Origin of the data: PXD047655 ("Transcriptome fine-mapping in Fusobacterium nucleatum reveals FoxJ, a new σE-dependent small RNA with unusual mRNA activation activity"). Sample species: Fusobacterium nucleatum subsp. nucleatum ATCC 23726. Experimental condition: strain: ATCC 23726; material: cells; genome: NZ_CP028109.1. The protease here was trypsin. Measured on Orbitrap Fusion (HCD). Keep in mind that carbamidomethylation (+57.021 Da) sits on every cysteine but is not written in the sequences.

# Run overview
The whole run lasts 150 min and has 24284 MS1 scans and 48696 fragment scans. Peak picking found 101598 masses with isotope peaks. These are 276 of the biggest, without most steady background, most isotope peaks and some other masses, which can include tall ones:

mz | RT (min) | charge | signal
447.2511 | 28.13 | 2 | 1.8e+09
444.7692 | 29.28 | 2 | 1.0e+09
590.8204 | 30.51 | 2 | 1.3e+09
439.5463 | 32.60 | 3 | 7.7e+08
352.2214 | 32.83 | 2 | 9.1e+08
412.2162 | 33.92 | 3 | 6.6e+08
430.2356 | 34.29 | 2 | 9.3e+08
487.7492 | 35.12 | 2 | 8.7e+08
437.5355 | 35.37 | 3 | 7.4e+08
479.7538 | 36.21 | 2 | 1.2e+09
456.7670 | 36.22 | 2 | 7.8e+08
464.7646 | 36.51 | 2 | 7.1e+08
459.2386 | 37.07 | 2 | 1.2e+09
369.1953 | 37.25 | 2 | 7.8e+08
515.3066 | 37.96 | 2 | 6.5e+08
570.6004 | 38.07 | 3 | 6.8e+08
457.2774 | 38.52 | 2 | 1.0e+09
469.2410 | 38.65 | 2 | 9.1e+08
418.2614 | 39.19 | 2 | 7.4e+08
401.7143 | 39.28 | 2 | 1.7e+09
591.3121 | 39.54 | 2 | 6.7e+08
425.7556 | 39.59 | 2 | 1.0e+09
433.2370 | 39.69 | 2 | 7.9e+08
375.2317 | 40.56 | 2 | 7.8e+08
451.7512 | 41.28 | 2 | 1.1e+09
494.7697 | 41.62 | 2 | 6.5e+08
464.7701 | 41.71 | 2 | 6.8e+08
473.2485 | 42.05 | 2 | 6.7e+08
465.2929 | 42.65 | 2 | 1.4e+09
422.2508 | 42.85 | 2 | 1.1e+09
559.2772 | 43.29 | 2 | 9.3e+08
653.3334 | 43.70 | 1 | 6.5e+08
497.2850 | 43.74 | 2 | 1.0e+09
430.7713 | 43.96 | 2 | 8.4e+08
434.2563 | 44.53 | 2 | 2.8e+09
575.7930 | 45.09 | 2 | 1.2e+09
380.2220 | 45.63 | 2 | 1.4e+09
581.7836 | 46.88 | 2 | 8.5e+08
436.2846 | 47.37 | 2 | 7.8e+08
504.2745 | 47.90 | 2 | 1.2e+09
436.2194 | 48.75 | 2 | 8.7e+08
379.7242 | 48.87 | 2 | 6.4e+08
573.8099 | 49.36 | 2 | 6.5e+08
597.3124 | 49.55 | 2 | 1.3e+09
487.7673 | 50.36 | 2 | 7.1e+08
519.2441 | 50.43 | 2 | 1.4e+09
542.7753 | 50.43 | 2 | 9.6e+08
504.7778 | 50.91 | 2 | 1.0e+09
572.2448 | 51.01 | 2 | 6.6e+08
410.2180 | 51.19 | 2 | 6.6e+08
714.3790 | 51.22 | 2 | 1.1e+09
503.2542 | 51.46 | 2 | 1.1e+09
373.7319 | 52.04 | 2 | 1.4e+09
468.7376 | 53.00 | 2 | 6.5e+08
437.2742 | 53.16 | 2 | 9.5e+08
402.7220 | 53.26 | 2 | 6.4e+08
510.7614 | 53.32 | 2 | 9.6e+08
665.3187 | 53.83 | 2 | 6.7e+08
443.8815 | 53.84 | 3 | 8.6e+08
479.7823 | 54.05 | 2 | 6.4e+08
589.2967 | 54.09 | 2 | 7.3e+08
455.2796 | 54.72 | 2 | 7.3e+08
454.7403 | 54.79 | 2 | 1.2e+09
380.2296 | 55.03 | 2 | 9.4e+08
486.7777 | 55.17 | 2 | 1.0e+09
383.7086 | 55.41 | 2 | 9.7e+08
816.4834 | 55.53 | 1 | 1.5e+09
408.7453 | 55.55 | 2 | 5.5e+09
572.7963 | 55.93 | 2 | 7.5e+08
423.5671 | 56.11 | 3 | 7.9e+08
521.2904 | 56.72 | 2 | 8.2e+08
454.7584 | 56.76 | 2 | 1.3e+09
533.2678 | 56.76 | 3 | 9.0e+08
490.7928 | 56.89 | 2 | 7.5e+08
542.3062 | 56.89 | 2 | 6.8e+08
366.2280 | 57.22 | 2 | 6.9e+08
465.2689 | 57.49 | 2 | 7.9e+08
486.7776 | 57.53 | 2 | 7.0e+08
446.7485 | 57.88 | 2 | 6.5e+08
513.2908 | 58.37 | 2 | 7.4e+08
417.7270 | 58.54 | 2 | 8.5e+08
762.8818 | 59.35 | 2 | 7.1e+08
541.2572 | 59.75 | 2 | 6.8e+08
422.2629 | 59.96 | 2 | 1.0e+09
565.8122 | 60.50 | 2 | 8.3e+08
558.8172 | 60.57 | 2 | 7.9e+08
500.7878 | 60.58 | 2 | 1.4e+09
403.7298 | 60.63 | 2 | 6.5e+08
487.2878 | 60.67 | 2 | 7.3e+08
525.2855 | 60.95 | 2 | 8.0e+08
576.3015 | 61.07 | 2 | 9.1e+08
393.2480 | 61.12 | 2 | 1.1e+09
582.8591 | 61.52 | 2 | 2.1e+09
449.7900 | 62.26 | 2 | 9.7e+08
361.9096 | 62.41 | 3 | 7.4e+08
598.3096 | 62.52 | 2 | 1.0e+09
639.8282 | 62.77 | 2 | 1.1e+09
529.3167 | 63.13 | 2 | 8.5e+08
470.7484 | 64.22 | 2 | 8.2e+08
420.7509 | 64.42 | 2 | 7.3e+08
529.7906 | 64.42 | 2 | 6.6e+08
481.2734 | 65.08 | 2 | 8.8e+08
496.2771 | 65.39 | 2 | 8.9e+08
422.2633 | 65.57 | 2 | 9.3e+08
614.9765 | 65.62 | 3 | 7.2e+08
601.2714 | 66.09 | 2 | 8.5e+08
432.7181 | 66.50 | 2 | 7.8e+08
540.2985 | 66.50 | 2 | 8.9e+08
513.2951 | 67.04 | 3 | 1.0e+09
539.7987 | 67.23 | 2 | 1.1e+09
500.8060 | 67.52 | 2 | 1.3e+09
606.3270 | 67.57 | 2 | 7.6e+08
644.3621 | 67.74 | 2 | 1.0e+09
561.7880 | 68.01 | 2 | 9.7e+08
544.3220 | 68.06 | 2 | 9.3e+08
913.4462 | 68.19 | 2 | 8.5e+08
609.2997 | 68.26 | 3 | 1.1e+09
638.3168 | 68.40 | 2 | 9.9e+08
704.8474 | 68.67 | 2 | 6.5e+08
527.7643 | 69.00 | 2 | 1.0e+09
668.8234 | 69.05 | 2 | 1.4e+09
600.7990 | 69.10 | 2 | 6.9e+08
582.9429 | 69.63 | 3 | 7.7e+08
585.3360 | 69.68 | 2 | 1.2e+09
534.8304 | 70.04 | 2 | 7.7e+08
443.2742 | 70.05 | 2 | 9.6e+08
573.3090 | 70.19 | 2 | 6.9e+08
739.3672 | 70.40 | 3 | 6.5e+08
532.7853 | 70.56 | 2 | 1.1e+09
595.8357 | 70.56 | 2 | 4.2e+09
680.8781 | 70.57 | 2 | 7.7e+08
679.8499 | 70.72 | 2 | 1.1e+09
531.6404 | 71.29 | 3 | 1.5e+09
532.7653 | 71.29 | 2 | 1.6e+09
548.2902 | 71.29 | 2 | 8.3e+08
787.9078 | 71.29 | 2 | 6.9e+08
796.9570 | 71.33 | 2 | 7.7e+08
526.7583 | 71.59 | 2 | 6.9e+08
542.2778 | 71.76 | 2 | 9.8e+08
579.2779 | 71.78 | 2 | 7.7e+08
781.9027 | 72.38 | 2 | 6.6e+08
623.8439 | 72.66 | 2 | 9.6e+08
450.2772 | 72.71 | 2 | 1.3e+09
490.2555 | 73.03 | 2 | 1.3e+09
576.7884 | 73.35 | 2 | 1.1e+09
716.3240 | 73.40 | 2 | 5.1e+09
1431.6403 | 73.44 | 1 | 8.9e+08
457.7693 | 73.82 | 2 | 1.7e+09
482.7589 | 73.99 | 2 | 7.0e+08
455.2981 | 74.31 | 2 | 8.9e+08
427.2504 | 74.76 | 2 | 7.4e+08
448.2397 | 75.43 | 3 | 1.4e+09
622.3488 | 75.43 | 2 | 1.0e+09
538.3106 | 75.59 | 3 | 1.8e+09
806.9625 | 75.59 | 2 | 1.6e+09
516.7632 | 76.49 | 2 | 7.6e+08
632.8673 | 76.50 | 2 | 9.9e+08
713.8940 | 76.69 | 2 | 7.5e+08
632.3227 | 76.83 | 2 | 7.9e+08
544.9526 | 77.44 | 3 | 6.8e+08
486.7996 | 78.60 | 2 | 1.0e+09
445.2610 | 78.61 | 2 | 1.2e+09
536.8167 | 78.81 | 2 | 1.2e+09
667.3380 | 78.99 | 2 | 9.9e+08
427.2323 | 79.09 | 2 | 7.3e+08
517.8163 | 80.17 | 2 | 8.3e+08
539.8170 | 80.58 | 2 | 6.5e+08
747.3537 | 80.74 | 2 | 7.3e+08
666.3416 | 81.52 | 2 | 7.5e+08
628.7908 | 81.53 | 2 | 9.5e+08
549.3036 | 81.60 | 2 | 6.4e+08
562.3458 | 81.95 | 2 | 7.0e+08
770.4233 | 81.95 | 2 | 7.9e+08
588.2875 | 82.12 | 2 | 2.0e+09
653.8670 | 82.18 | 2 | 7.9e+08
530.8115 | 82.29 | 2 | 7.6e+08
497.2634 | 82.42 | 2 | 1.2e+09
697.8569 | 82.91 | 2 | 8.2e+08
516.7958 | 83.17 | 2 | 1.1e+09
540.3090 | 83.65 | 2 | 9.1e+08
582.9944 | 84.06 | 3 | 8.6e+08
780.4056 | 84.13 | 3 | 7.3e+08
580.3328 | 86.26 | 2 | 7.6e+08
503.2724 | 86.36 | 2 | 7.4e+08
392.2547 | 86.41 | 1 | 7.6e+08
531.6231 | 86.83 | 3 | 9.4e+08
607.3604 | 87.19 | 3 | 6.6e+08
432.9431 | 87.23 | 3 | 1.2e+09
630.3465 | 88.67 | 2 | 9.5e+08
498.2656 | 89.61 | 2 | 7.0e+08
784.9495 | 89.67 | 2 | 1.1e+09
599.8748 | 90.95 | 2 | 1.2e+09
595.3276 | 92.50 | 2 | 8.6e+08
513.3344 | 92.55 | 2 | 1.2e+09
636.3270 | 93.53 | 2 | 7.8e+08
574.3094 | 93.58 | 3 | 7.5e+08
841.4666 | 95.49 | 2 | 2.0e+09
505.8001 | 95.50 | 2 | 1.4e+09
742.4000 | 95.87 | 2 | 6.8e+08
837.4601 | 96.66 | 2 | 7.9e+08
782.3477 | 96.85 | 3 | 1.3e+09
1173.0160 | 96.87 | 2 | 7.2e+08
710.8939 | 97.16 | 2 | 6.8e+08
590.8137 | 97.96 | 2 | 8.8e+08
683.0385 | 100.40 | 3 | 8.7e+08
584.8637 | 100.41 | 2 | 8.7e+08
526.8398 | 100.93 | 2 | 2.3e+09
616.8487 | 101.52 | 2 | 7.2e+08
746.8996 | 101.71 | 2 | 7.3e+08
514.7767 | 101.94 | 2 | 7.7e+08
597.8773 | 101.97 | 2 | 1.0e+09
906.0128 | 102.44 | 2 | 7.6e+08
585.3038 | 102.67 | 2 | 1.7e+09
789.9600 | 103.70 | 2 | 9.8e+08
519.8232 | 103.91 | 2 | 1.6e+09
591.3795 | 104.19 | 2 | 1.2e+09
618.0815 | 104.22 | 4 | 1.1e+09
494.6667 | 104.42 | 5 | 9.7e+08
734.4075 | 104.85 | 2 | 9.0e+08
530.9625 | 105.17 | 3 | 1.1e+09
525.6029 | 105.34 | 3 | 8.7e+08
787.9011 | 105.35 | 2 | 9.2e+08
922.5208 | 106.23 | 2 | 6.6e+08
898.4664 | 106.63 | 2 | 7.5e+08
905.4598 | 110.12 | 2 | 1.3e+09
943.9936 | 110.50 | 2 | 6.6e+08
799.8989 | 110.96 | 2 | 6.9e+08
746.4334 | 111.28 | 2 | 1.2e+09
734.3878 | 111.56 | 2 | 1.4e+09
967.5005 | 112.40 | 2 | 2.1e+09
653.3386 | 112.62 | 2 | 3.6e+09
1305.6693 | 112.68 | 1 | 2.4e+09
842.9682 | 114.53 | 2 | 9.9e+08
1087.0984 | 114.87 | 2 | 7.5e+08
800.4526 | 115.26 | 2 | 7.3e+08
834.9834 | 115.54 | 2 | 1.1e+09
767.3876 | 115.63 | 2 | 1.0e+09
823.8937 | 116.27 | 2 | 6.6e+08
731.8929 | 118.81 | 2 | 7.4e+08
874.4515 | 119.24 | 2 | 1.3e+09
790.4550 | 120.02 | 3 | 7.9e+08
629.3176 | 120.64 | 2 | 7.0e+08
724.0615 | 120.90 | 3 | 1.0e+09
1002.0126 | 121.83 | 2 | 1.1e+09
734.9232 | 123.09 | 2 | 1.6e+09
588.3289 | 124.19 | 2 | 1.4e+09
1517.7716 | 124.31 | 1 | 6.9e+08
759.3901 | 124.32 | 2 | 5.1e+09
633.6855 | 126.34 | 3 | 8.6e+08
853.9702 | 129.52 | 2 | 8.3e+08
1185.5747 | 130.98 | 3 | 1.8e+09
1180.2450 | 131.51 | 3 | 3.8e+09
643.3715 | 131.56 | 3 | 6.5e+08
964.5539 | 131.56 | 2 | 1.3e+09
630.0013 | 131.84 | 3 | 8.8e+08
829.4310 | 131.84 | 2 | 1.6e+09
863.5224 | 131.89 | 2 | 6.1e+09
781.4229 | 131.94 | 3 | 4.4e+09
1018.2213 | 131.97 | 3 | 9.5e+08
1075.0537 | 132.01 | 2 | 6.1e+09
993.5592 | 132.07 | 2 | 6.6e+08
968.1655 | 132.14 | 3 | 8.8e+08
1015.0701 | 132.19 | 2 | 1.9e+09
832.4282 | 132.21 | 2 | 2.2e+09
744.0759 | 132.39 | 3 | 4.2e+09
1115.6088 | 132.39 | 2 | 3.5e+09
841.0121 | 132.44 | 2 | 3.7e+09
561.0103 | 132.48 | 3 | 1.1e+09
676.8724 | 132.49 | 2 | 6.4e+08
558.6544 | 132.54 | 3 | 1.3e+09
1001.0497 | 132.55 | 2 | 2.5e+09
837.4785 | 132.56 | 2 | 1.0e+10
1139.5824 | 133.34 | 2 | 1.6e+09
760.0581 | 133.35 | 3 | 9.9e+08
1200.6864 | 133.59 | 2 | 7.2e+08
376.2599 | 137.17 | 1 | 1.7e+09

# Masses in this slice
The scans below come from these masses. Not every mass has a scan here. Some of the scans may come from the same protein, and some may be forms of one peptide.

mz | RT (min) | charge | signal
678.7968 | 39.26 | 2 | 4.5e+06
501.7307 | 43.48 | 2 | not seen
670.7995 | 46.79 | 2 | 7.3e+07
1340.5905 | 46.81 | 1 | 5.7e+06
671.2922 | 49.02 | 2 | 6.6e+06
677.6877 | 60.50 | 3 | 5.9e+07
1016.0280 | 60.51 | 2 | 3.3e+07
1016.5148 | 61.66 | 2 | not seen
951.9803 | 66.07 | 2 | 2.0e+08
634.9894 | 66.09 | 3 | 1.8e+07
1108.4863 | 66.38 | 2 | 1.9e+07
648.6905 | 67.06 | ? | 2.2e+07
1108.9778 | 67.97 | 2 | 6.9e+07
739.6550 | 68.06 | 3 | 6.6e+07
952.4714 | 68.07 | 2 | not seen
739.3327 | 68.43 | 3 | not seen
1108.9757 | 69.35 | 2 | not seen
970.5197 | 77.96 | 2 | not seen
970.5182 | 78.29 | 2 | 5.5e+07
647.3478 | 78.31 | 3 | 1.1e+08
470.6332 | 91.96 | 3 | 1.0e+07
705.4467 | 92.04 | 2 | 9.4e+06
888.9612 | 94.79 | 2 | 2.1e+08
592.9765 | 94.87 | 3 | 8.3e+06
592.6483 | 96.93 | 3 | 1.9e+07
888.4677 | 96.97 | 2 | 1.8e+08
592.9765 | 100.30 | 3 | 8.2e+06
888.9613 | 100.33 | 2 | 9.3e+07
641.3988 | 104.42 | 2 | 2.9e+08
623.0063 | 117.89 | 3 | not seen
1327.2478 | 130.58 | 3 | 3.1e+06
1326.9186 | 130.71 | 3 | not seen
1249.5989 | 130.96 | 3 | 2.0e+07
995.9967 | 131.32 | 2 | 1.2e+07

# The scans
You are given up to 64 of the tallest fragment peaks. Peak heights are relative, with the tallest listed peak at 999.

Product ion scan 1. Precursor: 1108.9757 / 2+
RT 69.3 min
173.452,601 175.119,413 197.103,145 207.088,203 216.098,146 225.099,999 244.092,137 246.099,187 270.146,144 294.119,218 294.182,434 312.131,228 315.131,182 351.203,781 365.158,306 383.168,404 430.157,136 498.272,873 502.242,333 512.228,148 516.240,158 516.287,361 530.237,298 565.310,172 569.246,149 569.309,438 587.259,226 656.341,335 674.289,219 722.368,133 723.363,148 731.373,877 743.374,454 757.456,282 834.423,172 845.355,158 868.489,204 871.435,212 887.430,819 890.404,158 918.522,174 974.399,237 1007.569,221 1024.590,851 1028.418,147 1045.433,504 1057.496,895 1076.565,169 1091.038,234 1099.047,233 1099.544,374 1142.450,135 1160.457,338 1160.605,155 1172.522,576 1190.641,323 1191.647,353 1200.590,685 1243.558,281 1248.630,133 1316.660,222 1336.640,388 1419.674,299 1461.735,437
Annotated peaks:
197.103: a2
207.088: b2-18
216.098: int QS
225.099: b2
244.092: int NE
294.119: b3-18
294.182: y2
312.131: b3
315.131: int NEA
351.203: y3
365.158: b4-18
383.168: b4
430.157: int NEAN[+0.9840]
498.272: y4
502.242: a5
512.228: b5-18
530.237: b5
569.246: b6-18
569.309: y5
587.259: b6
656.341: y6
674.289: b7
743.374: y7
845.355: b9
871.435: y8
974.399: b10
1028.418: b11-17
1045.433: b11
1057.496: y10
1142.450: b12-18
1160.457: b12
1172.522: y11
1243.558: y12
Proposed peptide: HSSAFGSGNEAN[+0.9840]GEQSSAFGFK
Match probability: 99%

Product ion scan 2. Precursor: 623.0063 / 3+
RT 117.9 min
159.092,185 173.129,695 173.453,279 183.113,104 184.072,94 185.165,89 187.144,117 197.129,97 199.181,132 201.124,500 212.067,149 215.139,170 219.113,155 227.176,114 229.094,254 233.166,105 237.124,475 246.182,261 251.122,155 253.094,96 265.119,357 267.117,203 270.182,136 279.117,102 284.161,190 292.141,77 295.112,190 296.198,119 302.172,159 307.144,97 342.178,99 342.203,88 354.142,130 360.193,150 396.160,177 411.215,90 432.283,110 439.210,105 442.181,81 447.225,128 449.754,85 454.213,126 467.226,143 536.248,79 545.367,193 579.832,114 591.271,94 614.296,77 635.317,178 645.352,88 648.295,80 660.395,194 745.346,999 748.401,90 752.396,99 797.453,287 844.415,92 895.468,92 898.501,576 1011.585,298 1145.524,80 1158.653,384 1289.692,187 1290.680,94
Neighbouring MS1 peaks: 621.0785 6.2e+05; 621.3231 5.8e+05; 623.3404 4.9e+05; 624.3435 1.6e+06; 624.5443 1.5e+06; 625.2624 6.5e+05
Annotated peaks:
173.129: y3^2
183.113: b2-18
201.124: b2
246.182: y2
284.161: int SLT-18
296.198: b3-18
302.172: int SLT
354.142: int THD
396.160: int TYM
432.283: y4
442.181: int YMF
449.754: y8^2
467.226: int ITHD
545.367: y5
579.832: y10^2
645.352: y11^2
660.395: y6
797.453: y7
898.501: y8
1011.585: y9
1158.653: y10
1289.692: y11
Proposed peptide: LSLTYMFITHDLSVVK
Match probability: 99%

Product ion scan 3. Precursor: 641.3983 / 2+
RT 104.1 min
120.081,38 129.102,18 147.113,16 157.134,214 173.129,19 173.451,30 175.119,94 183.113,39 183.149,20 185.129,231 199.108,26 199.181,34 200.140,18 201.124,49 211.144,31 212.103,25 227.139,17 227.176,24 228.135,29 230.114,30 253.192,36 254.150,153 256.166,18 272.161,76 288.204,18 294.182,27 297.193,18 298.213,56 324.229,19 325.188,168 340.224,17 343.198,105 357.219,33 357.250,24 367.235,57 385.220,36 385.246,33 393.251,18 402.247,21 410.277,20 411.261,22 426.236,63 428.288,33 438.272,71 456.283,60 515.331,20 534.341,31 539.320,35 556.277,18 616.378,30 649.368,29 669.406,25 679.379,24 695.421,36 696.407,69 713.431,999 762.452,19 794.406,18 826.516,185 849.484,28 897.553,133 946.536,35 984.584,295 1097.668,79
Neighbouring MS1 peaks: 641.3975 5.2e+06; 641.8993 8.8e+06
Annotated peaks:
157.134: a2
173.129: int LS-28
175.119: y1
183.113: int LS-18
183.149: int IP-28
185.129: b2
199.108: int PT
199.181: int LL-28
200.140: int IN-28
201.124: int LS
211.144: int IP
227.176: int LL
228.135: int IN
254.150: int LSA-18
272.161: int LSA
288.204: y2
298.213: b3
357.219: y6^2
357.250: a4
367.235: b4-18
385.220: y3-17
385.246: b4
402.247: y3
426.236: int PTIN
428.288: a5
438.272: b5-18
456.283: b5
515.331: y4
539.320: int PTINI
616.378: y5
695.421: y6-18
696.407: y6-17
713.431: y6
826.516: y7
897.553: y8
984.584: y9
1097.668: y10
Proposed peptide: ALLSAIPTINIR
Match probability: 99%

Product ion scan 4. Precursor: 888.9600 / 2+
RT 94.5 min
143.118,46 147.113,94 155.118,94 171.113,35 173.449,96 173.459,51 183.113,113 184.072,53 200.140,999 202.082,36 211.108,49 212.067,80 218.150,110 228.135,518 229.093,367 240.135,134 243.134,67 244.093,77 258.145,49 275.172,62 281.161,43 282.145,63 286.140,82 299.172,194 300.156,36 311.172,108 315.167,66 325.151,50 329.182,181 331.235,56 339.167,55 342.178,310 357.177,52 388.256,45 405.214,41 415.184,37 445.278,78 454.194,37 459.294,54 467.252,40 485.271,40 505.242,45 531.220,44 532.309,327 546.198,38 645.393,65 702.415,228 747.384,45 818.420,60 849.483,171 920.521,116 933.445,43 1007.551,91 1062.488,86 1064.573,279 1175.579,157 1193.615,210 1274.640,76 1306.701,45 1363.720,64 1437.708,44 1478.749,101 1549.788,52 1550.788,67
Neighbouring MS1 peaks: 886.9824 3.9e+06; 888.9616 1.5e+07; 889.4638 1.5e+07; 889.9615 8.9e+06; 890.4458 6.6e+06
Annotated peaks:
143.118: int GI-28
147.113: y1
171.113: int GI
184.072: int SN-18
200.140: a2
202.082: int SN
211.108: b2-17
218.150: y2
228.135: b2
240.135: int GIS-18
243.134: int IE
244.093: int AN[+0.9840]G
258.145: int GIS
281.161: b3-18
282.145: b3-17
286.140: int N[+0.9840]GI
299.172: b3
300.156: int IAN[+0.9840]
315.167: int ISN
331.235: y3
357.177: int IAN[+0.9840]G
405.214: int FGIS
415.184: int N[+0.9840]GIE
445.278: y4
454.194: b5-17
532.309: y5
645.393: y6
702.415: y7
849.483: y8
920.521: y9
1007.551: y10
1064.573: y11
1193.615: y12
1306.701: y13
1363.720: y14
1478.749: y15
1549.788: y16
1550.788: y16 13C
Proposed peptide: NIAN[+0.9840]GIEGSAFGISNLAK
Match probability: 99%

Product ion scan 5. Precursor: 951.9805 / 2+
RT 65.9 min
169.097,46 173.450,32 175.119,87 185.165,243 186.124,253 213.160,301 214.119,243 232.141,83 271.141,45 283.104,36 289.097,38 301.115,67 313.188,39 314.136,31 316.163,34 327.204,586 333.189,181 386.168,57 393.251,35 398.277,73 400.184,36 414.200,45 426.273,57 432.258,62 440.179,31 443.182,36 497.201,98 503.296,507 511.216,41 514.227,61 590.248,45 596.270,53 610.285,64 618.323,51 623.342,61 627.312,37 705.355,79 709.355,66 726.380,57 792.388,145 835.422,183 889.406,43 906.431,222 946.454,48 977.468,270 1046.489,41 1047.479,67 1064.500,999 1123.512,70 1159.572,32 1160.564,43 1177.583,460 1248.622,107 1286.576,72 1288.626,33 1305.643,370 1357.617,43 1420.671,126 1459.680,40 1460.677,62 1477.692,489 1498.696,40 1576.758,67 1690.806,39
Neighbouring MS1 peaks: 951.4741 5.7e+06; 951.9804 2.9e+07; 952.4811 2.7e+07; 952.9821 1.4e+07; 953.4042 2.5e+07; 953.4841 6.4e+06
Annotated peaks:
175.119: y1
185.165: a2
186.124: int VN-28
213.160: b2
214.119: int VN
232.141: y2
271.141: int NVG
301.115: int GDGA
313.188: int VNV
316.163: y3-17
327.204: b3
333.189: y3
386.168: int NVGD
398.277: a4
426.273: b4
432.258: y4
503.296: y5
618.323: y6
705.355: y7
709.355: b8-17
726.380: b8
792.388: y8
889.406: y9-17
906.431: y9
977.468: y10
1046.489: y11-18
1047.479: y11-17
1064.500: y11
1159.572: y12-18
1160.564: y12-17
1177.583: y12
1248.622: y13
1288.626: y14-17
1305.643: y14
1420.671: y15
1459.680: y16-18
1460.677: y16-17
1477.692: y16
1576.758: y17
1690.806: y18
Proposed peptide: IVNVGDGAISANSSDAVTGR
Match probability: 99%

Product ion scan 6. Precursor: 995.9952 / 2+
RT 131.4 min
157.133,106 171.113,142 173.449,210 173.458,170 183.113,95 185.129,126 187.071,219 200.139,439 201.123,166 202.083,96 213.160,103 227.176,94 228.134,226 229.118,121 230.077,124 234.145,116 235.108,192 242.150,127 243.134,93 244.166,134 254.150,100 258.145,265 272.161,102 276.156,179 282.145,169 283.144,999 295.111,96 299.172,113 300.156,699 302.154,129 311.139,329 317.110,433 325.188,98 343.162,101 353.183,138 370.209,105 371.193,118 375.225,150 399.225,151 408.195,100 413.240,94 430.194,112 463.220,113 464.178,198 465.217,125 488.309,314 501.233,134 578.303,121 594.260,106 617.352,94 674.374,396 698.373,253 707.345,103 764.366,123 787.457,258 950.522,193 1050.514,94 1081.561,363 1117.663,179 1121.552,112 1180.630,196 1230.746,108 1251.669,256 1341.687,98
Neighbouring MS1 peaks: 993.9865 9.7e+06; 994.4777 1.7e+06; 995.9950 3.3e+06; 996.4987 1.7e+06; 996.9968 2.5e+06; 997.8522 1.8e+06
Annotated peaks:
258.145: y2-18
276.156: y2
283.144: a2
300.156: int DIA
302.154: int AVM
311.139: b2
317.110: int SND
343.162: int NDI
375.225: y3
399.225: int DIAV
408.195: int MYL
413.240: int LGEL
430.194: int SNDI
463.220: int YLGE
464.178: int FSND
465.217: int AVMY
488.309: y4
617.352: y5
674.374: y6
787.457: y7
950.522: y8
1081.561: y9
1180.630: y10
1251.669: y11
Proposed peptide: YFSNDIAVMYLGELVEK
Match probability: 99%

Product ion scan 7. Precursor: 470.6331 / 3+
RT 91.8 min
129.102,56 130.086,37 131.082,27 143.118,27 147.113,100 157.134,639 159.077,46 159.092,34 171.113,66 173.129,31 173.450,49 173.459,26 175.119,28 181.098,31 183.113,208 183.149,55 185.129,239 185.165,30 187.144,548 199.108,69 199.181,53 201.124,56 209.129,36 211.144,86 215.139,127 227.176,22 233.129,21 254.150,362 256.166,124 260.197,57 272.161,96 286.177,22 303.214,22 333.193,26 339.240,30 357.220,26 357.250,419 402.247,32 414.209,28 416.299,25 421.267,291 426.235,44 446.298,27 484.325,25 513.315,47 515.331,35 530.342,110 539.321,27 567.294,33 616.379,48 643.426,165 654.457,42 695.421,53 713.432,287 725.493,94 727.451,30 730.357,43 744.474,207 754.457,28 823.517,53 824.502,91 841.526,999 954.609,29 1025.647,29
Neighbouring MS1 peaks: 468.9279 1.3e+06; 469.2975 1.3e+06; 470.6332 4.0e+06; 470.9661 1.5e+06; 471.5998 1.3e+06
Against scan 3, the neutral mass is about 128.10 Da heavier. The peaks in common include scan 3's b2. Moved by the same mass: that scan's y1 to 303.214 (y2 here), y2 to 416.299 (y3 here), y3 to 530.342 (y4 here), y4 to 643.426 (y5 here), y5 to 744.474 (y6 here).
Annotated peaks:
129.102: y1-18
130.086: y1-17
131.082: int SA-28
147.113: y1
157.134: a2
159.077: int SA
171.113: int PT-28
173.129: int LS-28
181.098: int PT-18
183.113: int LS-18
183.149: int IP-28
185.129: b2
187.144: int TI-28
199.108: int PT
199.181: int LL-28
201.124: int LS
211.144: int IP
215.139: int TI
227.176: int LL
254.150: int LSA-18
272.161: int LSA
303.214: y2
416.299: y3
421.267: y7^2
426.235: int PTIN
513.315: y4-17
530.342: y4
539.321: int PTINI
643.426: y5
695.421: int PTINIR
727.451: y6-17
744.474: y6
823.517: y7-18
824.502: y7-17
841.526: y7
954.609: y8
1025.647: y9
Proposed peptide: ALLSAIPTINIRK
Match probability: 98%

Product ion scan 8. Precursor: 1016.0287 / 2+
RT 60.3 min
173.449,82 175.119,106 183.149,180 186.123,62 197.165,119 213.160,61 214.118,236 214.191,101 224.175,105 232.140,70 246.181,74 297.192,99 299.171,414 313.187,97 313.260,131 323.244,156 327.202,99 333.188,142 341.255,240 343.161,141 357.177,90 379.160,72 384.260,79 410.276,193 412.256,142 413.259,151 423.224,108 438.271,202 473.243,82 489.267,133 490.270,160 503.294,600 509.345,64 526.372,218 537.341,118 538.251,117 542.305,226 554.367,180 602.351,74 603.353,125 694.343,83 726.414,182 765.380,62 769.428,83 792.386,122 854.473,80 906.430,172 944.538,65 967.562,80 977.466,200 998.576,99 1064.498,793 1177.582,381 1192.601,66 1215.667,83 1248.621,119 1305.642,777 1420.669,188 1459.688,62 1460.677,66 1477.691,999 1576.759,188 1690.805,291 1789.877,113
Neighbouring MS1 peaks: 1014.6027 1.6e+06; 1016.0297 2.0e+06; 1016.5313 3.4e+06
Against scan 5, this peptide measures about 128.10 Da heavier. Recurring here: scan 5's y11, y12, y13, y14, y15, y16, y17 and y18. Shifted by that mass: that scan's b2 to 341.255 (b3 here), b4 to 554.367 (b5 here), b8 to 854.473 (b9 here).
Annotated peaks:
175.119: y1
186.123: int VN-28
213.160: int IV
214.118: int VN
214.191: a2
224.175: b2-18
232.140: y2
313.187: int VNV
313.260: a3
323.244: b3-18
327.202: int IVN
333.188: y3
341.255: b3
357.177: int DGAI
438.271: b4-17
503.294: y5
526.372: a5
537.341: b5-17
554.367: b5
726.414: b7
792.386: y8
854.473: b9
906.430: y9
967.562: b10
977.466: y10
1064.498: y11
1177.582: y12
1248.621: y13
1305.642: y14
1420.669: y15
1459.688: y16-18
1477.691: y16
1576.759: y17
1690.805: y18
1789.877: y19
Proposed peptide: KIVNVGDGAISANSSDAVTGR
Match probability: 99%

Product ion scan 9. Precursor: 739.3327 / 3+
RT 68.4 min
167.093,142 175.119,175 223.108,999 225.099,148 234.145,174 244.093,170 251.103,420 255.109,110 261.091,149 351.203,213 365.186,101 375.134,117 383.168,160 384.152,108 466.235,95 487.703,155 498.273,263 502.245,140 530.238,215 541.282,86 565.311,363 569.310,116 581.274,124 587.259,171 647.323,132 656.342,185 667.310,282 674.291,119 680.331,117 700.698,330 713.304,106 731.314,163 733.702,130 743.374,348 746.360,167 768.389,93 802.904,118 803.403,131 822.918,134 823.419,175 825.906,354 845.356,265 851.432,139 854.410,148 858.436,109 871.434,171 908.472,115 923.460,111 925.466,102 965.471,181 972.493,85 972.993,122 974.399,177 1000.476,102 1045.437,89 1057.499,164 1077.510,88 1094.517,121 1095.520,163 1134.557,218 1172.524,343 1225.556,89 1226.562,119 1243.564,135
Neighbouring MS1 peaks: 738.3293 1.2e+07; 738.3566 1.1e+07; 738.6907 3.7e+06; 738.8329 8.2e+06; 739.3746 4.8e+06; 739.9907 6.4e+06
Relative to scan 1, this peptide measures about 0.96 Da lighter. The peaks in common include scan 1's b11, y3, y4, y5, y6, y7, y8 and y10.
Annotated peaks:
225.099: b2
351.203: y3
383.168: b4
487.703: b10^2
498.273: y4
502.245: a5
530.238: b5
569.310: y5
587.259: b6
656.342: y6
674.291: b7
713.304: b8-18
731.314: b8
743.374: y7
845.356: b9
854.410: y8-17
871.434: y8
974.399: b10
1000.476: y9
1045.437: b11
1057.499: y10
1225.556: y12-17
1226.562: y12-17 13C
Proposed peptide: HSSAFGSGNEANGEQSSAFGFK
Match probability: 90%

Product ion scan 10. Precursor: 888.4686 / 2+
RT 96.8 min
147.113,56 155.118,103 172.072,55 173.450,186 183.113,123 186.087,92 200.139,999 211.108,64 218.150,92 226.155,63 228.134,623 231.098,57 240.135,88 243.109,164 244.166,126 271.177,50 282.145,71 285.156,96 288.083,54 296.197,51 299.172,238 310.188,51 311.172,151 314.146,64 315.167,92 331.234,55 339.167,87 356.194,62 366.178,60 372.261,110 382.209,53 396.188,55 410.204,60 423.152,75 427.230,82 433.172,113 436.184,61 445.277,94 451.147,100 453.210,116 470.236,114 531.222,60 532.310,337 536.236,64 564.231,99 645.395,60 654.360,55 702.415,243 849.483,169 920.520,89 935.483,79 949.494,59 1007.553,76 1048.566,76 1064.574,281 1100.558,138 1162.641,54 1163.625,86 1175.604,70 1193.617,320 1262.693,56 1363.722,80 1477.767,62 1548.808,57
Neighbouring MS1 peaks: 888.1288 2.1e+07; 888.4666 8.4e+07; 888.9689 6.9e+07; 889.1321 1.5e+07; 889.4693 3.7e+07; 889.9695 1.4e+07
Compared with scan 4, this peptide measures about 0.98 Da lighter. The peaks in common include scan 4's y6, y7, y8, y9, y10, y11, y12 and y14. Moved by the same mass: that scan's y15 to 1477.767, y16 to 1548.808.
Annotated peaks:
147.113: y1
172.072: int NG
186.087: int AN
200.139: a2
211.108: b2-17
218.150: y2
228.134: b2
243.109: int ANG
271.177: a3
282.145: b3-17
285.156: int NGI
299.172: b3
315.167: int ISN
331.234: y3
356.194: int IANG
396.188: b4-17
445.277: y4
453.210: b5-17
470.236: b5
532.310: y5
645.395: y6
702.415: y7
849.483: y8
920.520: y9
1007.553: y10
1064.574: y11
1175.604: y12-18
1193.617: y12
1363.722: y14
1477.767: y15
1548.808: y16
Proposed peptide: NIANGIEGSAFGISNLAK
Match probability: 99%

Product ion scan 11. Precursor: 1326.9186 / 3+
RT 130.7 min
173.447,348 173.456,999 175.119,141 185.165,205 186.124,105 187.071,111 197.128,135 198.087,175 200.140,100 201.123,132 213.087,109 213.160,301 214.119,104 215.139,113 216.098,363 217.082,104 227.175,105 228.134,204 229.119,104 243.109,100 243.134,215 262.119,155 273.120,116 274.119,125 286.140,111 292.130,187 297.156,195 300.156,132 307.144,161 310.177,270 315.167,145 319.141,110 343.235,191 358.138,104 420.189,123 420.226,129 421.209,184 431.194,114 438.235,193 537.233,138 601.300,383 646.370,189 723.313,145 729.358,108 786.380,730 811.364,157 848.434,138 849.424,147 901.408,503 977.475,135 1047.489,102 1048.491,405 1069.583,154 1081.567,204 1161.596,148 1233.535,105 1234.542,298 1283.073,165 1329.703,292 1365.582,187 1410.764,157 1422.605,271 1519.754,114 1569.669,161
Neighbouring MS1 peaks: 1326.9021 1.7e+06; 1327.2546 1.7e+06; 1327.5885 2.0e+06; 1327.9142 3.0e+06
Annotated peaks:
198.087: b2-18
216.098: b2
273.120: int GSQ
274.119: int SGF-18
292.130: int SGF
297.156: b3-18
310.177: y2
315.167: b3
319.141: int GFN
420.189: int QYQ
420.226: y3-18
421.209: y3-17
438.235: y3
601.300: y4
729.358: y5
786.380: y6
901.408: y7
1234.542: y10
1365.582: y11
1422.605: y12
1569.669: y13
Proposed peptide: NTVSGFNSSAFGSQYEVTGNFSGAFGMGEFN[+0.9840]GQYQYK
Match probability: 90%

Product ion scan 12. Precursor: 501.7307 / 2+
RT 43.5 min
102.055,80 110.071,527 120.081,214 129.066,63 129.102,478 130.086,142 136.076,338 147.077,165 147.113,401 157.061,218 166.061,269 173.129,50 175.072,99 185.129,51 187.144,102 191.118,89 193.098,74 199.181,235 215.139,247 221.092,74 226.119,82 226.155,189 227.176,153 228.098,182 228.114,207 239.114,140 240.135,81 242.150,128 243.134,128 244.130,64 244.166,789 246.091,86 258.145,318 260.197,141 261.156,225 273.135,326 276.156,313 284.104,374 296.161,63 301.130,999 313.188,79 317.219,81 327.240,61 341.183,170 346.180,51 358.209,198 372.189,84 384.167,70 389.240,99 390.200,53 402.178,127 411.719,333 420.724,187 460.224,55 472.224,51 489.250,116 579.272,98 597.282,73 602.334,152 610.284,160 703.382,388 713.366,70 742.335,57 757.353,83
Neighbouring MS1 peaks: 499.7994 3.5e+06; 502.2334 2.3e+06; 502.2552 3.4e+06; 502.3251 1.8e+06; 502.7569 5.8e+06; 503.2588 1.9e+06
Annotated peaks:
102.055: imm E
120.081: imm F
129.102: y1-18
130.086: y1-17
136.076: imm Y
147.077: a2
147.113: y1
157.061: b2-18
175.072: b2
228.098: b3-18
244.130: y2-17
261.156: y2
372.189: y3-18
390.200: y3
610.284: y5
757.353: y6
Proposed peptide: SSAFGYENK
Match probability: 99%

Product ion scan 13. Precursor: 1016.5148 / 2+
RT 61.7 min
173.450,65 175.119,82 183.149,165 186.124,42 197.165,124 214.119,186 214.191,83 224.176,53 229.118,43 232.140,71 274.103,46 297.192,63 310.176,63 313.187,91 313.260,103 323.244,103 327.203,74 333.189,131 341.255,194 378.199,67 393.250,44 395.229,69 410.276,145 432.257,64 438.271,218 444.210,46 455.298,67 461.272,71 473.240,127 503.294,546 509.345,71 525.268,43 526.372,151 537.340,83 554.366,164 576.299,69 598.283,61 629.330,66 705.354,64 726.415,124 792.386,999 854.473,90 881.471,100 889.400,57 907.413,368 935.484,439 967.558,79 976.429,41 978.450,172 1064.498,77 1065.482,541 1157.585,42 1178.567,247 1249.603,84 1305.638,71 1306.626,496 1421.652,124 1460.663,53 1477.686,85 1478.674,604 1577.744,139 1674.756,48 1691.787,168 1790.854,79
Relative to scan 8, this peptide measures about 0.97 Da heavier. The peaks in common include that scan's b7, b9, b10, y1, y2, y3, y5 and y8. Shifted by that mass: scan 8's y9 to 907.413, y10 to 978.450, y11 to 1065.482, y12 to 1178.567, y13 to 1249.603.
Annotated peaks:
175.119: y1
186.124: int VN-28
214.119: int VN
214.191: a2
224.176: b2-18
232.140: y2
274.103: int SAN[+0.9840]
313.187: int VNV
313.260: a3
323.244: b3-18
327.203: int IVN
333.189: y3
341.255: b3
432.257: y4
438.271: b4-17
455.298: b4
503.294: y5
526.372: a5
537.340: b5-17
554.366: b5
705.354: y7
726.415: b7
792.386: y8
854.473: b9
889.400: y9-18
907.413: y9
967.558: b10
978.450: y10
1065.482: y11
1178.567: y12
1249.603: y13
1306.626: y14
1421.652: y15
1460.663: y16-18
1478.674: y16
1577.744: y17
1674.756: y18-17
1691.787: y18
1790.854: y19
Proposed peptide: KIVNVGDGAISAN[+0.9840]SSDAVTGR
Match probability: 99%

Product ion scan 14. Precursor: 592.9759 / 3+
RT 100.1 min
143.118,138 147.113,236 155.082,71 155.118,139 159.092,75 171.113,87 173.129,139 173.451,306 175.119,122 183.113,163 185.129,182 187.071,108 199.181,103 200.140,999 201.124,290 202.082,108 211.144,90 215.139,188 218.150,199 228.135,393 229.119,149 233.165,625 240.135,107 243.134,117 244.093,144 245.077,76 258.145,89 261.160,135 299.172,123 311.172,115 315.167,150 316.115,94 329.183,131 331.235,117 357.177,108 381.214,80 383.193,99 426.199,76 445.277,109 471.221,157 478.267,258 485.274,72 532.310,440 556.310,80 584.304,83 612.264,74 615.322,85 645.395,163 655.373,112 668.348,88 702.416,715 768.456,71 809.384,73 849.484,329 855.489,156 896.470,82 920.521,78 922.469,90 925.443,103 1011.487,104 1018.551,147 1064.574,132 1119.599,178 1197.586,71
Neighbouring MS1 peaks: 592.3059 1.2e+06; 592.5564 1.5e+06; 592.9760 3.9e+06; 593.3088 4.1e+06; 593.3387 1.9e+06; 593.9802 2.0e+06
Same neutral mass as scan 4, in a different charge state, but 6 min later. Recurring here: that scan's y3, y4, y5, y6, y7, y8, y9 and y11.
Annotated peaks:
143.118: int GI-28
147.113: y1
171.113: int GI
185.129: int IA
187.071: int AN[+0.9840]
200.140: a2
201.124: y2-17
202.082: int SN
215.139: int IE-28
218.150: y2
228.135: b2
243.134: int IE
244.093: int AN[+0.9840]G
258.145: y5-17^2
299.172: b3
315.167: int ISN
331.235: y3
357.177: int IAN[+0.9840]G
445.277: y4
471.221: b5
532.310: y5
556.310: a6
584.304: b6
645.395: y6
702.416: y7
849.484: y8
920.521: y9
1064.574: y11
Proposed peptide: NIAN[+0.9840]GIEGSAFGISNLAK
Match probability: 95%

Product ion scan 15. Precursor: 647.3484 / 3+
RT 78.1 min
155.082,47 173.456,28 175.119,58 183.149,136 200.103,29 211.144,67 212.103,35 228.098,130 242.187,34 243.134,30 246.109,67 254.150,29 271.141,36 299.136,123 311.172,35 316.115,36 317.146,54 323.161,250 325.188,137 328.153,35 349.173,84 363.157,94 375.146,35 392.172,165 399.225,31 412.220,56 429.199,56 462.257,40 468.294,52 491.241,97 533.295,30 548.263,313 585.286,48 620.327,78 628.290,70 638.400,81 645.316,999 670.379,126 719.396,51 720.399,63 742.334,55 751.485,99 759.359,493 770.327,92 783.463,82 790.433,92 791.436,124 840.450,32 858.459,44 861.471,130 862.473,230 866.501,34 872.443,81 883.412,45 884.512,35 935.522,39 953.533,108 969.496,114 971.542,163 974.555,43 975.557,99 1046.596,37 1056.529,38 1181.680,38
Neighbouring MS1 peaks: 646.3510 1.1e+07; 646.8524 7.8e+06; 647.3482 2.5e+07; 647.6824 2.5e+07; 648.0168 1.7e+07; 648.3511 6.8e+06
Annotated peaks:
155.082: int PG
175.119: y1
183.149: int PI-28
211.144: int PI
212.103: int NP
242.187: b2
243.134: int LE
254.150: int PGV
311.172: int PGVG
316.115: int EGE
323.161: y6^2
325.188: int PIN
375.146: y3-17
392.172: y3
399.225: int ITSP
412.220: int SPIN
429.199: int LEGE
491.241: y4
548.263: y5
628.290: y6-17
645.316: y6
670.379: b6
742.334: y7-17
759.359: y7
783.463: b7
866.501: b8-18
872.443: y8
884.512: b8
953.533: b9-18
969.496: y9
971.542: b9
1056.529: y10
1181.680: b11
Proposed peptide: IKLEGEITSPINPGVGCR
Match probability: 99%
Likely also present: SGTALAAVSALSDK (2+), giving b3 246.109, b4 317.146, y3 349.173, y4 462.257, y5 533.295, y6 620.327, y7 719.396, y8 790.433, y9 861.471, y10 974.555

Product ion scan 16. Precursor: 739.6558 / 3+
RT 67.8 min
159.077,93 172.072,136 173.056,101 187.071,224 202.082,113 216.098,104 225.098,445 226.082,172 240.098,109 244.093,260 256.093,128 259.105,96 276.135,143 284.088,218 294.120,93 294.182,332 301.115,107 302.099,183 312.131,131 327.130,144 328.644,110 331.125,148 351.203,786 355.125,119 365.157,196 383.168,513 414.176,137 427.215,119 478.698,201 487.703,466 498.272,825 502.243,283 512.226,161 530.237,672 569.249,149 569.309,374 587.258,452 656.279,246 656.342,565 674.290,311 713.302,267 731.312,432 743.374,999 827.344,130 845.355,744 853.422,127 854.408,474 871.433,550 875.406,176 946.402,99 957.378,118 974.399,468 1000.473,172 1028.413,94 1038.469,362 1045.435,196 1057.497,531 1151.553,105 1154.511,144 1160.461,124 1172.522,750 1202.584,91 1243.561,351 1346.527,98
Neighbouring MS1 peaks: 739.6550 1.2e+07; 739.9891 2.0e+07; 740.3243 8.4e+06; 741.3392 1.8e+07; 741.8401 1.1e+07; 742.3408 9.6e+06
Same neutral mass as scan 1, in a different charge state, but 2 min earlier. The peaks in common include scan 1's y4, y5, y6, y7, y8, y10, y11 and y12.
Annotated peaks:
159.077: int SA
172.072: int GN
173.056: int N[+0.9840]G
187.071: int AN[+0.9840]
202.082: int GSG
216.098: int QS
225.098: b2
226.082: int NE-18
244.093: int NE
259.105: int SGN
276.135: int AFG
284.088: int N[+0.9840]GE-18
294.120: b3-18
294.182: y2
301.115: int GNE
302.099: int N[+0.9840]GE
312.131: b3
328.644: b7-18^2
351.203: y3
365.157: b4-18
383.168: b4
414.176: b9-18^2
427.215: y8-18^2
478.698: b10-18^2
487.703: b10^2
498.272: y4
502.243: a5
512.226: b5-18
530.237: b5
569.249: b6-18
569.309: y5
587.258: b6
656.279: b7-18
656.342: y6
674.290: b7
713.302: b8-18
731.312: b8
743.374: y7
827.344: b9-18
845.355: b9
853.422: y8-18
854.408: y8-17
871.433: y8
946.402: a10
957.378: b10-17
974.399: b10
1000.473: y9
1028.413: b11-17
1045.435: b11
1057.497: y10
1154.511: y11-18
1160.461: b12
1172.522: y11
1243.561: y12
1346.527: b14
Proposed peptide: HSSAFGSGNEAN[+0.9840]GEQSSAFGFK
Match probability: 99%

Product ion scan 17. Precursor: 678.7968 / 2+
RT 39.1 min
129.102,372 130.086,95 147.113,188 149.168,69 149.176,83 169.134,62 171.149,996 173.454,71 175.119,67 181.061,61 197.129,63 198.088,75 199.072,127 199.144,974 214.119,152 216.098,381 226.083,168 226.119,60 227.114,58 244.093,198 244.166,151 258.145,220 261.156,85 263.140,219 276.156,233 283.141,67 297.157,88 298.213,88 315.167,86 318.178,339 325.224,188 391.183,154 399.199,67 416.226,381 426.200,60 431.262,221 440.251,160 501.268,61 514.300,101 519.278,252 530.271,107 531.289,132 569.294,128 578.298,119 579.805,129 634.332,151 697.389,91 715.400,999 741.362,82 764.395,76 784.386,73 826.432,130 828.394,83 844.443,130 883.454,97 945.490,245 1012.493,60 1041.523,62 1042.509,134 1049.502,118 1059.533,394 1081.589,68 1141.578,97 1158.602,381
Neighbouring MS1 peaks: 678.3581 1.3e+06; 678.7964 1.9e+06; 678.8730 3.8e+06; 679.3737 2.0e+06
Annotated peaks:
129.102: y1-18
130.086: y1-17
147.113: y1
216.098: a2
226.083: b2-18
244.093: b2
261.156: y2
318.178: y3
431.262: y4
514.300: y5-64
578.298: y5
741.362: y6
764.395: y7-64
828.394: y7
1049.502: y10-64
Proposed peptide: NEGNNSYM[+15.9949]IGNK
Match probability: 99%
Likely also present: VVVNTEPVKDEK (2+), giving b2 199.144, y2 276.156, b3 298.213, y3 391.183, y4 519.278, y6 715.400, y7 844.443, y8 945.490, y9 1059.533, b10 1081.589, y10 1158.602

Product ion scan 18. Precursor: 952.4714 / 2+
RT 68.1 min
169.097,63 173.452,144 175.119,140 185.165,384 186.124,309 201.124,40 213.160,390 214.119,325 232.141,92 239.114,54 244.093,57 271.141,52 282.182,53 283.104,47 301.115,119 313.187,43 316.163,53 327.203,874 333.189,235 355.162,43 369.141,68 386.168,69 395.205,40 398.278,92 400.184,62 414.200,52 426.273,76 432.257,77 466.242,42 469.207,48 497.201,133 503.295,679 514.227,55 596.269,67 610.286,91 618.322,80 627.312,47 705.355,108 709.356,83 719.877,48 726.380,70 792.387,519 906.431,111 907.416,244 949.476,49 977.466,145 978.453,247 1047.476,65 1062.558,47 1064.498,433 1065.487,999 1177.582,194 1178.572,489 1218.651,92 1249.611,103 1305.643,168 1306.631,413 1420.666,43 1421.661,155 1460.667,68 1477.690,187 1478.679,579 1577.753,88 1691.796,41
Against scan 5, the neutral mass is about 0.98 Da heavier. Recurring here: scan 5's y1, y2, y3, y4, y5, y6, y7 and y8. Shifted by that mass: scan 5's y9 to 907.416, y10 to 978.453, y11 to 1065.487, y12 to 1178.572, y13 to 1249.611.
Annotated peaks:
175.119: y1
185.165: a2
186.124: int VN-28
201.124: int IS
213.160: b2
214.119: int VN
232.141: y2
244.093: int DGA
271.141: int NVG
301.115: int GDGA
313.187: int VNV
316.163: y3-17
327.203: b3
333.189: y3
386.168: int NVGD
398.278: a4
426.273: b4
432.257: y4
503.295: y5
618.322: y6
705.355: y7
709.356: b8-17
726.380: b8
792.387: y8
907.416: y9
978.453: y10
1047.476: y11-18
1065.487: y11
1178.572: y12
1249.611: y13
1306.631: y14
1421.661: y15
1460.667: y16-18
1478.679: y16
1577.753: y17
1691.796: y18
Proposed peptide: IVNVGDGAISAN[+0.9840]SSDAVTGR
Match probability: 98%

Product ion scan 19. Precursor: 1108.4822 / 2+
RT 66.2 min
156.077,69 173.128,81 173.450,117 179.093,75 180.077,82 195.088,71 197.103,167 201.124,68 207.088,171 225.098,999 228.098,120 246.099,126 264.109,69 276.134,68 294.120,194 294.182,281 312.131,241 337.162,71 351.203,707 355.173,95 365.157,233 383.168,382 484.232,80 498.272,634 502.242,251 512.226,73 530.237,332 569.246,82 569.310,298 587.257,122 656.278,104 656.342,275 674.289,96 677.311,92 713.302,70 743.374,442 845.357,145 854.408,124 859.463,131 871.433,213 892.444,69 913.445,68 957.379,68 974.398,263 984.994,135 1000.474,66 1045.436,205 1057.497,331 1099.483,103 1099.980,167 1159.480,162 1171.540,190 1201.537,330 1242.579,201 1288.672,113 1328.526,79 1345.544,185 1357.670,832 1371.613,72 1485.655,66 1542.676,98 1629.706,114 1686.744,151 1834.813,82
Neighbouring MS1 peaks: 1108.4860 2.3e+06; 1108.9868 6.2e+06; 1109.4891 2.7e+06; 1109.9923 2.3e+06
The same neutral mass as scan 9, in a different charge state, but 2 min earlier. Recurring here: that scan's y3, y4, y5, y6, y7, y8, y9 and y10.
Annotated peaks:
197.103: a2
207.088: b2-18
225.098: b2
276.134: int AFG
294.120: b3-18
294.182: y2
312.131: b3
351.203: y3
355.173: a4
365.157: b4-18
383.168: b4
498.272: y4
502.242: a5
512.226: b5-18
530.237: b5
569.246: b6-18
569.310: y5
587.257: b6
656.278: b7-18
656.342: y6
674.289: b7
677.311: y13-18^2
713.302: b8-18
743.374: y7
845.357: b9
854.408: y8-17
871.433: y8
957.379: b10-17
974.398: b10
1000.474: y9
1045.436: b11
1057.497: y10
1099.483: parent-18^2
1099.980: parent-17^2
1159.480: b12
1171.540: y11
1242.579: y12
1328.526: b14-17
1345.544: b14
1371.613: y13
1485.655: y14
1542.676: y15
1629.706: y16
1686.744: y17
Proposed peptide: HSSAFGSGNEANGEQSSAFGFK
Match probability: 99%

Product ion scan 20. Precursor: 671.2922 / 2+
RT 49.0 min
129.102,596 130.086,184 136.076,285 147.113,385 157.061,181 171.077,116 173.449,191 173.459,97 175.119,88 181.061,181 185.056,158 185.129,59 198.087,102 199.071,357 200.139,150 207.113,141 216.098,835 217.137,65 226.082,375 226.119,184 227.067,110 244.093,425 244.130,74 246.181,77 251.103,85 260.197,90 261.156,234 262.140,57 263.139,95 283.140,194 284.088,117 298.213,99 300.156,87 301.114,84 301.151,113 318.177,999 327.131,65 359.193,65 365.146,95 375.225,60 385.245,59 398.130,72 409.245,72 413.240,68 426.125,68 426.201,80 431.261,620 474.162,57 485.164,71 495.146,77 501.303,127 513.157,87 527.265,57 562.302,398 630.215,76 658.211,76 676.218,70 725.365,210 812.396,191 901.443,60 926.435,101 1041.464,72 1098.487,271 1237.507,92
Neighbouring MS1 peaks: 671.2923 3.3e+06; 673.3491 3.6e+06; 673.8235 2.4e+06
Relative to scan 17, this peptide measures about 15.01 Da lighter. The peaks in common include scan 17's b2, y1, y2, y3 and y4.
Annotated peaks:
129.102: y1-18
130.086: y1-17
136.076: imm Y
147.113: y1
216.098: a2
226.082: b2-18
227.067: b2-17
244.093: b2
244.130: y2-17
251.103: int SY
261.156: y2
284.088: b3-17
301.114: b3
301.151: y3-17
318.177: y3
365.146: int NSY
398.130: b4-18
431.261: y4
513.157: b5-17
562.302: y5
725.365: y6
812.396: y7
926.435: y8
1041.464: y9
1098.487: y10
Proposed peptide: NEGN[+0.9840]NSYMIGNK
Match probability: 85%
Alternative assignments: NEGNN[+0.9840]SYMIGNK, 15%
The fragments leave the site open.

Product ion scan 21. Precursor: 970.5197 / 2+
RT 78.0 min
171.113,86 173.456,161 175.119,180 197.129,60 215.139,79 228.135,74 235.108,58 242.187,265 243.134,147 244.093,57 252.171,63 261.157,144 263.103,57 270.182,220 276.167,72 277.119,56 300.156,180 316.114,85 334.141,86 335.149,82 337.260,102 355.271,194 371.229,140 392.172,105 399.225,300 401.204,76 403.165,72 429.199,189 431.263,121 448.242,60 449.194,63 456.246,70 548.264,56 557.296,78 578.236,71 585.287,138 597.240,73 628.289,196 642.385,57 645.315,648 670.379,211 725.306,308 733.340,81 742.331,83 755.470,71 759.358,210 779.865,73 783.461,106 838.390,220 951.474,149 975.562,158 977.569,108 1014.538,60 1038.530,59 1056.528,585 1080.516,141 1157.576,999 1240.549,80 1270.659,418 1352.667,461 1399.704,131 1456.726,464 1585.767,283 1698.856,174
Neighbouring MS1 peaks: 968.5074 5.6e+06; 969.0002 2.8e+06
The same neutral mass as scan 15, at another charge and at about the same time. Recurring here: that scan's b6, b7, y1, y3, y5, y6, y7 and y10.
Annotated peaks:
175.119: y1
197.129: int IT-18
215.139: int IT
228.135: int IN
242.187: b2
243.134: int LE
300.156: int LEG
316.114: int EGE
335.149: y2
337.260: b3-18
355.271: b3
371.229: int KLE
392.172: y3
399.225: int ITSP
401.204: int GEIT
429.199: int LEGE
548.264: y5
628.289: y6-17
642.385: a6
645.315: y6
670.379: b6
742.331: y7-17
755.470: a7
759.358: y7
783.461: b7
1056.528: y10
1157.576: y11
1270.659: y12
1399.704: y13
1456.726: y14
1585.767: y15
1698.856: y16
Proposed peptide: IKLEGEITSPINPGVGCR
Match probability: 99%

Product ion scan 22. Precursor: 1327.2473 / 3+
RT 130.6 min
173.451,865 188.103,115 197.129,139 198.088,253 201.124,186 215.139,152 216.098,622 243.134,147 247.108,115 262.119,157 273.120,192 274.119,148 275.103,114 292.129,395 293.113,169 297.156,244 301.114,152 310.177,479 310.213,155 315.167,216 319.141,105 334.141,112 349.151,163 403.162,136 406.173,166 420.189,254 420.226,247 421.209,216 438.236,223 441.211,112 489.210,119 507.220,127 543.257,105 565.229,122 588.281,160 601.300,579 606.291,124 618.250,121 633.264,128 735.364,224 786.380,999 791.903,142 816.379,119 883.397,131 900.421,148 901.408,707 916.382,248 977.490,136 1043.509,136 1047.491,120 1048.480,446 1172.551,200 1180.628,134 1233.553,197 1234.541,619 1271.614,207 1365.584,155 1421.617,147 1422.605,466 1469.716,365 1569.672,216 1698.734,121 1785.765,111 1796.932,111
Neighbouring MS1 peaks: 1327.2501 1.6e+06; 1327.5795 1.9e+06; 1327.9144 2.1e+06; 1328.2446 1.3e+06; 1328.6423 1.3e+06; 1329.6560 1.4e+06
Annotated peaks:
188.103: a2
198.088: b2-18
201.124: int TV
216.098: b2
262.119: int FN
273.120: int GSQ
275.103: int YE-18
292.129: int QY
293.113: int YE
297.156: b3-18
301.114: int N[+0.9840]GQ
310.177: y2
315.167: b3
319.141: int GFN
334.141: int GEF
349.151: int FNS
406.173: int SGFN
420.189: int QYQ
420.226: y3-18
421.209: y3-17
438.236: y3
441.211: b5-18
588.281: b6-18
601.300: y4
606.291: b6
786.380: y6
901.408: y7
1048.480: y8
1234.541: y10
1365.584: y11
1422.605: y12
1569.672: y13
Proposed peptide: NTVSGFNSSAFGSQYEVTGNFSGAFGMGEFN[+0.9840]GQYQYK via the M+1 peak
Match probability: 90%

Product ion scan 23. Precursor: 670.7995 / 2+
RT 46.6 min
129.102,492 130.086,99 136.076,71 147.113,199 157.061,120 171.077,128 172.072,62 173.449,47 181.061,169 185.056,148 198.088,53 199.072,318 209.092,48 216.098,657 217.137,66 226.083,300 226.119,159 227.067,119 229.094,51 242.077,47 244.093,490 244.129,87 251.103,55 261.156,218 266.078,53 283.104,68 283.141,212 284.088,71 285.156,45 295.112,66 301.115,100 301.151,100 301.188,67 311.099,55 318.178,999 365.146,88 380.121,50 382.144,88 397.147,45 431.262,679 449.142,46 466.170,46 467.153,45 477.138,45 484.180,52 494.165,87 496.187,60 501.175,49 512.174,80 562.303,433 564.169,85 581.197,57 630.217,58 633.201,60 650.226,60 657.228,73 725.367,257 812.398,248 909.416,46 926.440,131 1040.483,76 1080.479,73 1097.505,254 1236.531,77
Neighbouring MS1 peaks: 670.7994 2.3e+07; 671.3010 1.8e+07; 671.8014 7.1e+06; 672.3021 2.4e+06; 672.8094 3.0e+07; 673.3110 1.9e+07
Relative to scan 20, this peptide measures about 0.99 Da lighter. Shared peaks include scan 20's y1, y2, y3, y4, y5, y6, y7 and y8. Shifted by that mass: scan 20's y9 to 1040.483, y10 to 1097.505.
Annotated peaks:
129.102: y1-18
130.086: y1-17
136.076: imm Y
147.113: y1
172.072: int GN
216.098: a2
226.083: b2-18
227.067: b2-17
229.094: int NN
244.093: b2
244.129: y2-17
251.103: int SY
261.156: y2
283.104: b3-18
284.088: b3-17
285.156: int IGN
295.112: int YM
301.115: b3
301.151: y3-17
318.178: y3
365.146: int NSY
382.144: int SYM
397.147: b4-18
431.262: y4
496.187: int NSYM
512.174: b5-17
562.303: y5
725.367: y6
812.398: y7
909.416: y8-17
926.440: y8
1040.483: y9
1080.479: y10-17
1097.505: y10
Proposed peptide: NEGNNSYMIGNK
Match probability: 99%

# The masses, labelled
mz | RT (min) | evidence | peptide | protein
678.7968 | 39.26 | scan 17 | NEGNNSYM[+15.9949]IGNK | Hep/Hag repeat protein (D5RAW6)
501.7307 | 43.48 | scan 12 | SSAFGYENK | Hep/Hag repeat protein (D5RAW6)
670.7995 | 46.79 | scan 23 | NEGNNSYMIGNK | Hep/Hag repeat protein (D5RAW6)
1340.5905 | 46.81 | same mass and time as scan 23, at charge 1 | NEGNNSYMIGNK | Hep/Hag repeat protein (D5RAW6)
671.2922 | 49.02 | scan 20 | NEGN[+0.9840]NSYMIGNK (site uncertain) | Hep/Hag repeat protein (D5RAW6)
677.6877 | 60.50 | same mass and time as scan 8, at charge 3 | KIVNVGDGAISANSSDAVTGR | Hep/Hag repeat protein (D5RAW6)
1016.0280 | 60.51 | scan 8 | KIVNVGDGAISANSSDAVTGR | Hep/Hag repeat protein (D5RAW6)
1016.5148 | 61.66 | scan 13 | KIVNVGDGAISAN[+0.9840]SSDAVTGR | Hep/Hag repeat protein (D5RAW6)
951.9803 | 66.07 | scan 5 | IVNVGDGAISANSSDAVTGR | Hep/Hag repeat protein (D5RAW6)
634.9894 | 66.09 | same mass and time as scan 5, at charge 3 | IVNVGDGAISANSSDAVTGR | Hep/Hag repeat protein (D5RAW6)
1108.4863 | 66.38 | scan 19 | HSSAFGSGNEANGEQSSAFGFK | Hep/Hag repeat protein (D5RAW6)
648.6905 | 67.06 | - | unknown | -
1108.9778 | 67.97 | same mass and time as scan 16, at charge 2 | HSSAFGSGNEAN[+0.9840]GEQSSAFGFK | Hep/Hag repeat protein (D5RAW6)
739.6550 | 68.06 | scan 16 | HSSAFGSGNEAN[+0.9840]GEQSSAFGFK | Hep/Hag repeat protein (D5RAW6)
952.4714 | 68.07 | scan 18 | IVNVGDGAISAN[+0.9840]SSDAVTGR | Hep/Hag repeat protein (D5RAW6)
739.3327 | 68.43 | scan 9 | HSSAFGSGNEANGEQSSAFGFK | Hep/Hag repeat protein (D5RAW6)
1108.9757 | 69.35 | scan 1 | HSSAFGSGNEAN[+0.9840]GEQSSAFGFK | Hep/Hag repeat protein (D5RAW6)
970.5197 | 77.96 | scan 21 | IKLEGEITSPINPGVGCR | oppF4
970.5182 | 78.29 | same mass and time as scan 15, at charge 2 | IKLEGEITSPINPGVGCR | oppF4
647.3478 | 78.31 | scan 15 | IKLEGEITSPINPGVGCR | oppF4
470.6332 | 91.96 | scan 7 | ALLSAIPTINIRK | oppF4
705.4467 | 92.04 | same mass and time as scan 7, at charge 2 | ALLSAIPTINIRK | oppF4
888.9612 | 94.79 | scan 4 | NIAN[+0.9840]GIEGSAFGISNLAK | Hep/Hag repeat protein (D5RAW6)
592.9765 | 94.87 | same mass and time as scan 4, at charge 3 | NIAN[+0.9840]GIEGSAFGISNLAK | Hep/Hag repeat protein (D5RAW6)
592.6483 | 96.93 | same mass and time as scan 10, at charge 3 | NIANGIEGSAFGISNLAK | Hep/Hag repeat protein (D5RAW6)
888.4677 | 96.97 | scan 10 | NIANGIEGSAFGISNLAK | Hep/Hag repeat protein (D5RAW6)
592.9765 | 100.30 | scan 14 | NIAN[+0.9840]GIEGSAFGISNLAK | Hep/Hag repeat protein (D5RAW6)
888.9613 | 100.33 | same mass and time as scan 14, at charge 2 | NIAN[+0.9840]GIEGSAFGISNLAK | Hep/Hag repeat protein (D5RAW6)
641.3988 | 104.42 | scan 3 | ALLSAIPTINIR | oppF4
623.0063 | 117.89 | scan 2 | LSLTYMFITHDLSVVK | oppF4
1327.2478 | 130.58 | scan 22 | NTVSGFNSSAFGSQYEVTGNFSGAFGMGEFN[+0.9840]GQYQYK via the M+1 peak | Hep/Hag repeat protein (D5RAW6)
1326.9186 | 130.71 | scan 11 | NTVSGFNSSAFGSQYEVTGNFSGAFGMGEFN[+0.9840]GQYQYK | Hep/Hag repeat protein (D5RAW6)
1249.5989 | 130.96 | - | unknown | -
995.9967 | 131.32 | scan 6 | YFSNDIAVMYLGELVEK | oppF4

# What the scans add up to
- Scans 1, 4, 5, 8, 9, 10, 11, 12, 13, 14, 16, 17, 18, 19, 20, 22 and 23: 7 peptides of Hep/Hag repeat protein (HMPREF0397_0351, D5RAW6). These scans cover residues 50-58, 71-88, 105-175 and 226-246 of its 492 residues.
- Scans 2, 3, 6, 7, 15 and 21: 5 peptides of ABC transporter, ATP-binding protein (oppF4, D5RBU9). These scans cover residues 199-231, 248-260 and 265-282 of its 324 residues.